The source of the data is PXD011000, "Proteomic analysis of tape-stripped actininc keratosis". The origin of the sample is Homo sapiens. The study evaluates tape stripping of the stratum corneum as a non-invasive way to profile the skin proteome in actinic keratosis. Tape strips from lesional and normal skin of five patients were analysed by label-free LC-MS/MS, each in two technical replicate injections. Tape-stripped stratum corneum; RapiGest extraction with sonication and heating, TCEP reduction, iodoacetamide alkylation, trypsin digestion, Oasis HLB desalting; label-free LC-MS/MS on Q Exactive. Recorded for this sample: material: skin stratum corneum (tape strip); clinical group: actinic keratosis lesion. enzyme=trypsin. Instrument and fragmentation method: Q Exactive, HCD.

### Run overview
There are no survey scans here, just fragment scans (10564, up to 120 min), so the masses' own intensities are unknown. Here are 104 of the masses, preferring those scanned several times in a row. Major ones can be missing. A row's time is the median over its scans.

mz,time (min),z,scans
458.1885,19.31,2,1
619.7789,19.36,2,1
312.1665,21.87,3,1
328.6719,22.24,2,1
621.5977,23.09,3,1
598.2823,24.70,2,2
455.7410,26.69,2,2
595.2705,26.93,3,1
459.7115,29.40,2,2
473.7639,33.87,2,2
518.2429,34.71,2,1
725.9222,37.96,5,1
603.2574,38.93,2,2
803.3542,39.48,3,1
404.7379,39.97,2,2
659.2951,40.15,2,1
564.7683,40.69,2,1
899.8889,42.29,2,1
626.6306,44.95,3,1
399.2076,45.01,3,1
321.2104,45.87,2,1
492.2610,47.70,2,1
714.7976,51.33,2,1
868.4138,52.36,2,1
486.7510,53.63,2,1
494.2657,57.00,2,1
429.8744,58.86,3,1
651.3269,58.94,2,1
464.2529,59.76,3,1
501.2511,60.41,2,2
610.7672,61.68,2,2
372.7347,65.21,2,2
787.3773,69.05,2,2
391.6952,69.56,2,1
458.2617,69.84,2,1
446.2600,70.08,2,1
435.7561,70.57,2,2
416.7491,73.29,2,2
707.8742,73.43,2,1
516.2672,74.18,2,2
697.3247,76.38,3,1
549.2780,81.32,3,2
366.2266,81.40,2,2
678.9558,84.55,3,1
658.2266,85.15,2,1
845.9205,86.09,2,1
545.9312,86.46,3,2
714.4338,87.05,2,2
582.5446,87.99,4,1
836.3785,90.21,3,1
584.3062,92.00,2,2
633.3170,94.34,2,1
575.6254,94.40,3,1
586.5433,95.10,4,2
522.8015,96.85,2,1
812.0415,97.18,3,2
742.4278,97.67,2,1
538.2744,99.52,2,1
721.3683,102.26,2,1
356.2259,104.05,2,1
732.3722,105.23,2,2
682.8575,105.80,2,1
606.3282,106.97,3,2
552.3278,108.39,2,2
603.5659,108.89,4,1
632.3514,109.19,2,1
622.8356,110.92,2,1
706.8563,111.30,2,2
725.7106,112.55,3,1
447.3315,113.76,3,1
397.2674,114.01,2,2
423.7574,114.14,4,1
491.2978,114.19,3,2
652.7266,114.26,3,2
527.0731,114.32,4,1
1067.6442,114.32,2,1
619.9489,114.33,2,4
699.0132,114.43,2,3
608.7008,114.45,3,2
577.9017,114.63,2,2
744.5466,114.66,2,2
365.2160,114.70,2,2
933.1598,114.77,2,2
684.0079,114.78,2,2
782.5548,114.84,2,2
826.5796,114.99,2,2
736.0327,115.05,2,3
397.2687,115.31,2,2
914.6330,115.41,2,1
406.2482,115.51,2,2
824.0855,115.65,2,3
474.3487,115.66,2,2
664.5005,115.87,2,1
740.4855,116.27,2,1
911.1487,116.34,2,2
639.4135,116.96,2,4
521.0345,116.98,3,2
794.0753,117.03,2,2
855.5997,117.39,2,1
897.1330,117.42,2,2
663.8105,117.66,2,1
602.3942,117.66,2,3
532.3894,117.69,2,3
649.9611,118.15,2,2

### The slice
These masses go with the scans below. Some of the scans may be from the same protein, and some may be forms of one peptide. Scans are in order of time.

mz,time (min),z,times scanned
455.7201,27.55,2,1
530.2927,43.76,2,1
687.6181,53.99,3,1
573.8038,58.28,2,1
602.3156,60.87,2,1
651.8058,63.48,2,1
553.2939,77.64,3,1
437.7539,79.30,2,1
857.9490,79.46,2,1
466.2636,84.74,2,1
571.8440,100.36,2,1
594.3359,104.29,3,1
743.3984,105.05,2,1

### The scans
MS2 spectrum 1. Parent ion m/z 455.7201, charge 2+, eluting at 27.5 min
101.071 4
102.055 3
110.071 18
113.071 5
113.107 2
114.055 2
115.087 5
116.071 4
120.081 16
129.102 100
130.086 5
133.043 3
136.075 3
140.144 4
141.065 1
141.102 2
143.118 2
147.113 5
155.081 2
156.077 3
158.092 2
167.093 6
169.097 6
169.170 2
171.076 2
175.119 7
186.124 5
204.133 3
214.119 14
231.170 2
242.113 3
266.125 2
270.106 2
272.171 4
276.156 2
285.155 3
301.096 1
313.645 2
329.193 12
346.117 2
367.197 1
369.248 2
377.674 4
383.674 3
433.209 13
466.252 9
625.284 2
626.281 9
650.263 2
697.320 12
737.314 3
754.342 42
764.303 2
Proposed peptide: [+57.0215]-VGAC[+57.0215]HGPR
ID confidence: strong, 85%
Peak labels:
mz,ion
110.07,H immonium
129.10,a1
133.04,C(cam) immonium
155.08,GP internal
158.09,y1-17
175.12,y1
186.12,a2
214.12,b2
272.17,y2
285.16,b3
313.65,y5^2
329.19,y3
377.67,y7^2
466.25,y4
626.28,y5
697.32,y6
737.31,y7-17
754.34,y7

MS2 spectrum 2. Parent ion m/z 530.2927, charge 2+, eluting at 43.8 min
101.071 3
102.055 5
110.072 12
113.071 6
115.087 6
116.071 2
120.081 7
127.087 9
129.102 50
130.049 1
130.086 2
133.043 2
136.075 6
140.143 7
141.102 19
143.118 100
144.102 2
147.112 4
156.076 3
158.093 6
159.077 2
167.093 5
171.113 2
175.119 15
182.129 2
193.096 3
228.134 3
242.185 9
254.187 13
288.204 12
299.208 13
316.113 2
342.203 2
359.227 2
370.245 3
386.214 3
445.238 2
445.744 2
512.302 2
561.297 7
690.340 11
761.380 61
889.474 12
Proposed peptide: [+57.0215]-LKAEGSEIR
ID confidence: strong, 85%
Peak labels:
mz,ion
102.06,E immonium
143.12,a1
158.09,y1-17
171.11,b1
175.12,y1
288.20,y2
299.21,b2
370.25,b3
445.24,y8^2
445.74,y8^2 M+1
561.30,y5
690.34,y6
761.38,y7
889.47,y8

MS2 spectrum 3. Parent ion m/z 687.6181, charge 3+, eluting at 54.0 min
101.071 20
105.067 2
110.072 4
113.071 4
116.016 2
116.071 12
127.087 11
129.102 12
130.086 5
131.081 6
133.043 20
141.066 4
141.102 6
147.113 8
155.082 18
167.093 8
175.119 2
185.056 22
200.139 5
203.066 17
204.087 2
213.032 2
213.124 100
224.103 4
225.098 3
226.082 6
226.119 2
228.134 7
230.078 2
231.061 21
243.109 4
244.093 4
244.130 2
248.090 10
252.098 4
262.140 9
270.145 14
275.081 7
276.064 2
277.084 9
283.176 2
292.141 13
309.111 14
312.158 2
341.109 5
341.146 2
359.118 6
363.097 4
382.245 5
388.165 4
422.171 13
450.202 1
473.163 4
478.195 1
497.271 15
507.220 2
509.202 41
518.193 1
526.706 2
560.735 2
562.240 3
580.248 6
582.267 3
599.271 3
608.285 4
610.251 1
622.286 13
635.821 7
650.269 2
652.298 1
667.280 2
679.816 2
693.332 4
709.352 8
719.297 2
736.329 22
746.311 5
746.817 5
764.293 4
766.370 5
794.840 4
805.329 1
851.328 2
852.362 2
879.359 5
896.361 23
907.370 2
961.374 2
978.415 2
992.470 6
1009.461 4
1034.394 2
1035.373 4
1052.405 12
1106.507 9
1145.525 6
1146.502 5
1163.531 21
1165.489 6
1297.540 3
Proposed peptide: DDQNPH[+57.0215]SSNIC[+57.0215]NISC[+57.0215]DK
ID confidence: moderate, 75%
Peak labels:
mz,ion
101.07,Q immonium
110.07,H immonium
129.10,y1-18
130.09,y1-17
133.04,C(cam) immonium
147.11,y1
203.07,a2
231.06,b2
244.13,y2-18
262.14,y2
341.11,b3-18
359.12,b3
363.10,SC[+57.0215]D internal
388.17,NIC[+57.0215] internal
422.17,y3
473.16,b4
509.20,y4
518.19,b9-17^2
526.71,b9^2
580.25,PH[+57.0215]SSN internal
622.29,y5
693.33,PH[+57.0215]SSNI internal
719.30,y6-17
736.33,y6
764.29,b6
794.84,y13^2
851.33,b7
896.36,y7
1034.39,b9-18
1035.37,b9-17
1052.41,b9
1165.49,b10

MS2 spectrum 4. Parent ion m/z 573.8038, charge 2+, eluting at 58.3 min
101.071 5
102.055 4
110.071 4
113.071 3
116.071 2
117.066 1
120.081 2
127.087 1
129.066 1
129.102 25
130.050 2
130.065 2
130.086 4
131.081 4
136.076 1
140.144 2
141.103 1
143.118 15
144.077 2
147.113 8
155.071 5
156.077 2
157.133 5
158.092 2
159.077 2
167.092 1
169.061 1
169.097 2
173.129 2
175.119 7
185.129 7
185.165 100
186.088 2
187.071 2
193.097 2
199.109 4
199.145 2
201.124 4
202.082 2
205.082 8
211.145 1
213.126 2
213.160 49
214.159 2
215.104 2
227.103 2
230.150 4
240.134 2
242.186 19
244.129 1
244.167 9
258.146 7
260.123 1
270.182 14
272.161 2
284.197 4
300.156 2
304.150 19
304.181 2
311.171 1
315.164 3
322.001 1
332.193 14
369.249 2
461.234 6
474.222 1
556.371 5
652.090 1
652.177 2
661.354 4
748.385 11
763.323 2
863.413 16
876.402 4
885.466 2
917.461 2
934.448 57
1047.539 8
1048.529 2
Proposed peptide: VLADSSLEGQK
ID confidence: very strong, 99%
Peak labels:
mz,ion
101.07,Q immonium
102.06,E immonium
129.10,y1-18
130.09,y1-17
147.11,y1
157.13,LA-28 internal
158.09,GQ-28 internal
159.08,AD-28 internal
173.13,SL-28 internal
185.13,LA internal
185.17,a2
186.09,GQ internal
187.07,AD internal
201.12,SL internal
213.16,b2
258.15,y2-17
284.20,b3
300.16,LAD internal
315.16,y3-17
332.19,y3
461.23,y4
661.35,y6
748.39,y7
863.41,y8
934.45,y9
1047.54,y10

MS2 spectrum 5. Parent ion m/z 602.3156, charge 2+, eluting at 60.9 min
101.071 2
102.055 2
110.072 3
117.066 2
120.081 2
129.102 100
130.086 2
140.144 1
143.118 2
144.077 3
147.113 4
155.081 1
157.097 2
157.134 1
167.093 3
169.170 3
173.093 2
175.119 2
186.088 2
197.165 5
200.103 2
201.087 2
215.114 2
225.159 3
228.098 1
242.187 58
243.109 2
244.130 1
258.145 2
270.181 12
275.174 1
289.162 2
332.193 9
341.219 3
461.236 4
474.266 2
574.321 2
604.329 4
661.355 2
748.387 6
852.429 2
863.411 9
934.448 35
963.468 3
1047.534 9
Relative to scan 4, this peptide measures about 57.02 Da heavier. Recurring here: scan 4's y1, y3, y4, y6, y7, y8, y9 and y10. Moved by the same mass: scan 4's b2 to 270.18, b3 to 341.22.
Proposed peptide: [+57.0215]-VLADSSLEGQK
ID confidence: strong, 90%
Peak labels:
mz,ion
101.07,Q immonium
102.06,E immonium
129.10,a1
130.09,y1-17
147.11,y1
157.10,b1
186.09,GQ internal
242.19,a2
258.15,y2-17
270.18,b2
275.17,y2
332.19,y3
341.22,b3
461.24,y4
574.32,y5
661.36,y6
748.39,y7
863.41,y8
934.45,y9
1047.53,y10

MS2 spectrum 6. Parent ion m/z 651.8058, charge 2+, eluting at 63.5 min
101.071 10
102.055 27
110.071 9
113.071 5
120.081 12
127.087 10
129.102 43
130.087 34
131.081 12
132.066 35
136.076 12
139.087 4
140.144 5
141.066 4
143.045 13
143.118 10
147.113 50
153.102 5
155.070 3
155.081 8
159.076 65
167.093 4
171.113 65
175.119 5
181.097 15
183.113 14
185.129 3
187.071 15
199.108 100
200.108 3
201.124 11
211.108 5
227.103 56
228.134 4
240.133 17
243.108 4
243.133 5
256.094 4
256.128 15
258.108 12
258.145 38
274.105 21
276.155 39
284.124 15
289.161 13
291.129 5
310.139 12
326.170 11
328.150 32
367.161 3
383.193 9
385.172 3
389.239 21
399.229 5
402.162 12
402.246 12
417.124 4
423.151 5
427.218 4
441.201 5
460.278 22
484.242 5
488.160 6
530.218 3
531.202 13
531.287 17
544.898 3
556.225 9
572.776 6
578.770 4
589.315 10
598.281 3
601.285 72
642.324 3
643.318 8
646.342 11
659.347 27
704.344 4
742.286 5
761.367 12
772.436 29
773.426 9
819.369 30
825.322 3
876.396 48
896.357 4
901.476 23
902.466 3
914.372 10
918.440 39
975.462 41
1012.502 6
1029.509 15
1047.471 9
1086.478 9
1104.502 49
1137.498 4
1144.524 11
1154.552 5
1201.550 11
Proposed peptide: TPEVDDE[+57.0215]ALEK
ID confidence: weak, 55%
Runners-up: TPEVDD[+57.0215]EALEK, very weak, 10%
Peak labels under the best match:
mz,ion
102.06,E immonium
129.10,y1-18
130.09,y1-17
147.11,y1
171.11,a2
181.10,b2-18
185.13,AL internal
199.11,b2
227.10,PE internal
243.13,LE internal
258.11,E[+57.0215]A internal
258.15,y2-18
276.16,y2
310.14,b3-18
326.17,PEV internal
328.15,b3
389.24,y3
417.12,DDE[+57.0215] internal
427.22,b4
441.20,PEVD internal
460.28,y4
488.16,DDE[+57.0215]A internal
556.23,PEVDD internal
601.29,y10^2
646.34,y5
742.29,PEVDDE[+57.0215] internal
761.37,y6
825.32,b7-18
876.40,y7
896.36,b8-18
914.37,b8
975.46,y8
1104.50,y9
1201.55,y10

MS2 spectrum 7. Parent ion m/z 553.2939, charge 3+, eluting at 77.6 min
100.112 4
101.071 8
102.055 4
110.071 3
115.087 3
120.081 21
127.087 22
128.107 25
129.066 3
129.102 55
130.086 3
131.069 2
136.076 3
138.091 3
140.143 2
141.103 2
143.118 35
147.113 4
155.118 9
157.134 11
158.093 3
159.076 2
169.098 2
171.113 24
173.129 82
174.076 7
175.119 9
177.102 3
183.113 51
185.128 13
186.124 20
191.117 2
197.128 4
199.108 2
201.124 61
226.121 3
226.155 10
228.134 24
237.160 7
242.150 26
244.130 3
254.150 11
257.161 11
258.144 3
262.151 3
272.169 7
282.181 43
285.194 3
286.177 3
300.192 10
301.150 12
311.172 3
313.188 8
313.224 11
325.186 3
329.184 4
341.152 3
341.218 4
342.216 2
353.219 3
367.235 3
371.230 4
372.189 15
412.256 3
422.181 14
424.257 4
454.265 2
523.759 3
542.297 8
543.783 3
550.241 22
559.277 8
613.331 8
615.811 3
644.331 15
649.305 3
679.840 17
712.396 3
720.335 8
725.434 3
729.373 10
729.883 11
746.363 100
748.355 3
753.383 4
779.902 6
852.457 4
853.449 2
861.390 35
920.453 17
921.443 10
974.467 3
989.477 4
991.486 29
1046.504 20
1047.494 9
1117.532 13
Proposed peptide: VTVAGLAGKDPVQC[+57.0215]SR
ID confidence: very strong, 99%
Peak labels:
mz,ion
101.07,Q immonium
129.07,AG internal
143.12,VA-28 internal
157.13,LA-28 internal
158.09,y1-17
171.11,VA internal
173.13,a2
175.12,y1
183.11,b2-18
185.13,LA internal
186.12,GK internal
197.13,PV internal
201.12,b2
228.13,VQ internal
242.15,AGL internal
244.13,KD internal
257.16,AGK internal
262.15,y2
282.18,b3-18
300.19,b3
301.15,GKD internal
313.19,AGLA internal
325.19,PVQ internal
329.18,TVAG internal
341.22,VAGL internal
353.22,b4-18
371.23,b4
372.19,AGKD internal
422.18,y3
523.76,y9^2
550.24,y4
559.28,y10^2
615.81,y11^2
644.33,y12^2
649.31,y5
679.84,y13^2
729.37,y14^2
746.36,y6
779.90,y15^2
861.39,y7
989.48,y8
1046.50,y9
1117.53,y10

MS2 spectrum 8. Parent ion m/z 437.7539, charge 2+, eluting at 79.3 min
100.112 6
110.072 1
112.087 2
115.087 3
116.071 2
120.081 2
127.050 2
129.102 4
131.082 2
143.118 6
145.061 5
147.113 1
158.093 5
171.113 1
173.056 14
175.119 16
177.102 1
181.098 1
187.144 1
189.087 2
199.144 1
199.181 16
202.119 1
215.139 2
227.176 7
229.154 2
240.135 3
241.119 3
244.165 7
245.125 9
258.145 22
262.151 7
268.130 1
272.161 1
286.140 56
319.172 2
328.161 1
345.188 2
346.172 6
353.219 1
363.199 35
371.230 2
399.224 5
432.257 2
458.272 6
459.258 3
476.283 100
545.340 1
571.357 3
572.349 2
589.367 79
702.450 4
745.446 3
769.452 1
Proposed peptide: DGLILTSR
ID confidence: very strong, 99%
Peak labels:
mz,ion
112.09,R-17 immonium
143.12,GL-28 internal
145.06,a2
158.09,y1-17
171.11,GL internal
173.06,b2
175.12,y1
187.14,LT-28 internal
189.09,TS internal
199.18,LI-28 internal
215.14,LT internal
227.18,LI internal
245.13,y2-17
258.15,a3
262.15,y2
268.13,b3-18
286.14,b3
345.19,y3-18
346.17,y3-17
363.20,y3
371.23,a4
399.22,b4
458.27,y4-18
459.26,y4-17
476.28,y4
571.36,y5-18
589.37,y5
702.45,y6

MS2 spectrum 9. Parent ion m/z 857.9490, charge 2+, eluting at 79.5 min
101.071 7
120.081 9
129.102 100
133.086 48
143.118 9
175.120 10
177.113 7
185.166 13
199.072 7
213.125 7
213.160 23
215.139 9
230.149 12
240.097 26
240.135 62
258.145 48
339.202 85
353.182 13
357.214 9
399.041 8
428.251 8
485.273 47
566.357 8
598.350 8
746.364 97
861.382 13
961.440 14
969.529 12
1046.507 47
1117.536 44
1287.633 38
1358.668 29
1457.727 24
Against scan 7, the neutral mass is about 57.02 Da heavier. The peaks in common include scan 7's y1, y6, y7, y9 and y10. Moved by the same mass: scan 7's b2 to 258.15, b3 to 357.21, b4 to 428.25.
Proposed peptide: [+57.0215]-VTVAGLAGKDPVQC[+57.0215]SR
ID confidence: moderate, 70%
Peak labels:
mz,ion
101.07,Q immonium
129.10,a1
175.12,y1
230.15,a2
240.14,b2-18
258.15,b2
339.20,b3-18
357.21,b3
428.25,b4
485.27,b5
598.35,b6
746.36,y6
861.38,y7
969.53,b10
1046.51,y9
1117.54,y10
1287.63,y12
1358.67,y13
1457.73,y14

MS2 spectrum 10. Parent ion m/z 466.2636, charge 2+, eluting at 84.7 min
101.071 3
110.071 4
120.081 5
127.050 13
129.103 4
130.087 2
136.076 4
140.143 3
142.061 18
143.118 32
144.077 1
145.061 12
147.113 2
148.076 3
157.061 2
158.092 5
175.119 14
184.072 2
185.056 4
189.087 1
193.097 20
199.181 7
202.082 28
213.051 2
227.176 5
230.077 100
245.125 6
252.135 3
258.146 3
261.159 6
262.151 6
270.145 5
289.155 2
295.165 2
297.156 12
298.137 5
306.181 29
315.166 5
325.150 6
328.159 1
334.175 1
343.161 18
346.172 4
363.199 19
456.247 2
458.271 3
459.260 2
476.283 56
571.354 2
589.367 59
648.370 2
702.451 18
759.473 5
Against scan 8, the neutral mass is about 57.02 Da heavier. Recurring here: that scan's y1, y2, y3, y4, y5 and y6. Shifted by that mass: scan 8's b2 to 230.08, b3 to 343.16, b4 to 456.25.
Proposed peptide: [+57.0215]-DGLILTSR
ID confidence: strong, 85%
Runners-up: D[+57.0215]GLILTSR, very weak, 5%
Peak labels under the best match:
mz,ion
145.06,a1
158.09,y1-17
175.12,y1
189.09,TS internal
199.18,LI-28 internal
202.08,a2
227.18,LI internal
230.08,b2
245.13,y2-17
262.15,y2
315.17,a3
325.15,b3-18
343.16,b3
346.17,y3-17
363.20,y3
456.25,b4
458.27,y4-18
459.26,y4-17
476.28,y4
571.35,y5-18
589.37,y5
702.45,y6
759.47,y7

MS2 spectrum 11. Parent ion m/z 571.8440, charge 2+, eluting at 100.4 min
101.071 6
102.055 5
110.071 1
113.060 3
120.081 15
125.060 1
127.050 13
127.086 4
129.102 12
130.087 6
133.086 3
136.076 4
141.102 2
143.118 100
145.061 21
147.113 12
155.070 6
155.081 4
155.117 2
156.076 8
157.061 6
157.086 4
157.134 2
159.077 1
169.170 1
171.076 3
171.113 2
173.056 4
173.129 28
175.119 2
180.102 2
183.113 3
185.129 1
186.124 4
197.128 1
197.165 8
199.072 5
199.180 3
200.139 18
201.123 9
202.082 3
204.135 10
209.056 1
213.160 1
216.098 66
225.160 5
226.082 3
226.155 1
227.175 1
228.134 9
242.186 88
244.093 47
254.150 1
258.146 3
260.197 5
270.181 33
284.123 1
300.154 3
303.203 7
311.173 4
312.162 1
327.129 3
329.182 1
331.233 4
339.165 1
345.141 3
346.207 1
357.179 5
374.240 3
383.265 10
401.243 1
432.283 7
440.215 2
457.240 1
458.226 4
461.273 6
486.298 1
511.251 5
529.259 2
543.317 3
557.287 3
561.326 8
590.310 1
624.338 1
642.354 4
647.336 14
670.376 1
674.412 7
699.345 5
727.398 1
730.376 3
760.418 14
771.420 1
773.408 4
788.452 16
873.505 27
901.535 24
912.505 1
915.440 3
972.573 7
Proposed peptide: [+57.0215]-LVLLGESAVGK
ID confidence: strong, 90%
Peak labels:
mz,ion
102.06,E immonium
129.10,y1-18
130.09,y1-17
143.12,a1
147.11,y1
159.08,SA internal
171.11,b1
186.12,y2-18
199.18,LL-28 internal
204.14,y2
213.16,VL internal
227.18,LL internal
228.13,AVG internal
242.19,a2
258.15,SAV internal
270.18,b2
300.15,LGE internal
303.20,y3
345.14,GESA internal
374.24,y4
383.27,b3
461.27,y5
590.31,y6
647.34,y7
760.42,y8
873.51,y9
972.57,y10

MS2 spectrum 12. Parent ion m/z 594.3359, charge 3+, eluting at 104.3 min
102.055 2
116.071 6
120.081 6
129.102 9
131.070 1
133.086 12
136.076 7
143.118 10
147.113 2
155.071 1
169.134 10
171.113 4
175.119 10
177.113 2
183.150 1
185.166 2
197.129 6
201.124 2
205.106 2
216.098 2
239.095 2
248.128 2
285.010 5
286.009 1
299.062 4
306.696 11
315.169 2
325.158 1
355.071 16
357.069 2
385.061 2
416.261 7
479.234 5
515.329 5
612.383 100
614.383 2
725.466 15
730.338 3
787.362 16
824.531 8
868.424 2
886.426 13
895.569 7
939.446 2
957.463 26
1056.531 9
Proposed peptide: KE[+57.0215]QTADGVAVIPVLQR
ID confidence: weak, 55%
Runners-up: [+57.0215]-KEQTADGVAVIPVLQR, very weak, 10%
Peak labels under the best match:
mz,ion
143.12,VA-28 internal
169.13,PV-28 internal
171.11,VA internal
175.12,y1
197.13,PV internal
306.70,y5^2
315.17,b2
416.26,y3
479.23,b9^2
515.33,y4
612.38,y5
725.47,y6
730.34,b6
787.36,b7
824.53,y7
868.42,b8-18
886.43,b8
895.57,y8
939.45,b9-18
957.46,b9
1056.53,b10

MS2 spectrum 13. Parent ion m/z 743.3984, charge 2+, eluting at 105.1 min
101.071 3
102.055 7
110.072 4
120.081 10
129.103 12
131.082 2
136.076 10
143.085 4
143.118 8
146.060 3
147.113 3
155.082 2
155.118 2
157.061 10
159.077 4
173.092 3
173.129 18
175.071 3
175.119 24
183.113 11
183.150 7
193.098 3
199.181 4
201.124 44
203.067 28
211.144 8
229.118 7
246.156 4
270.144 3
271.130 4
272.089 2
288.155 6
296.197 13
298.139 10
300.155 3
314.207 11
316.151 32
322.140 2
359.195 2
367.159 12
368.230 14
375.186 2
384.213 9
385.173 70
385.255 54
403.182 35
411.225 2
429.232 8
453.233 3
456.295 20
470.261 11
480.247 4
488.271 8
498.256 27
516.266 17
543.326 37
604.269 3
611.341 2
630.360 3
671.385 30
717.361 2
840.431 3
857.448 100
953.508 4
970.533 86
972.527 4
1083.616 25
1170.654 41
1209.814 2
Proposed peptide: SDISLLDAQSAPLR
ID confidence: very strong, 99%
Peak labels:
mz,ion
101.07,Q immonium
131.08,SA-28 internal
159.08,SA internal
173.13,IS-28 internal
175.07,a2
175.12,y1
183.11,IS-18 internal
183.15,PL-28 internal
201.12,IS internal
203.07,b2
211.14,PL internal
229.12,DI internal
288.16,a3
296.20,ISL-18 internal
298.14,b3-18
300.16,LDA internal
314.21,ISL internal
316.15,b3
368.23,y3-17
375.19,a4
385.17,b4-18
385.26,y3
403.18,b4
429.23,y8^2
456.30,y4
488.27,a5
498.26,b5-18
516.27,b5
543.33,y5
611.34,b6-18
671.39,y6
857.45,y8
953.51,y9-17
970.53,y9
1083.62,y10
1170.65,y11

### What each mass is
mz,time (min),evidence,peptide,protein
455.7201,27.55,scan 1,[+57.0215]-VGAC[+57.0215]HGPR,PSAPL1
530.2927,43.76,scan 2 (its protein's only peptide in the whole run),[+57.0215]-LKAEGSEIR,P4HB (rests on one peptide)
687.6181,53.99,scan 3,DDQNPH[+57.0215]SSNIC[+57.0215]NISC[+57.0215]DK (uncertain),"LALBA of Bos taurus, a contaminant, if the peptide is right"
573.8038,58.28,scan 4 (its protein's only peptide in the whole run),VLADSSLEGQK,SERPINB12 (rests on one peptide)
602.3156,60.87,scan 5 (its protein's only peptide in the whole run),[+57.0215]-VLADSSLEGQK,SERPINB12 (rests on one peptide)
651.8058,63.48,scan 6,TPEVDDE[+57.0215]ALEK (uncertain),"LGB of Bos taurus, a contaminant, if the peptide is right"
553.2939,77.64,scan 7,VTVAGLAGKDPVQC[+57.0215]SR,PARK7
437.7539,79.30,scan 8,DGLILTSR,PARK7
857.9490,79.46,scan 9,[+57.0215]-VTVAGLAGKDPVQC[+57.0215]SR (uncertain),"PARK7, if the peptide is right"
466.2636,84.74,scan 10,[+57.0215]-DGLILTSR (site uncertain),PARK7
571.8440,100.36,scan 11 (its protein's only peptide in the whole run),[+57.0215]-LVLLGESAVGK,RAB5A (or a close relative) (rests on one peptide)
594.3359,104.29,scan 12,KE[+57.0215]QTADGVAVIPVLQR (uncertain),"NUDT5, if the peptide is right"
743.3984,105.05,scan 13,SDISLLDAQSAPLR,"LGB of Bos taurus, a contaminant"

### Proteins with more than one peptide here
- Scans 7, 8 and 10: 2 peptides of Parkinson disease protein 7 (PARK7, Q99497). These scans cover residues 33-48 and 149-156 of its 189 residues. Scan 9 may belong here too.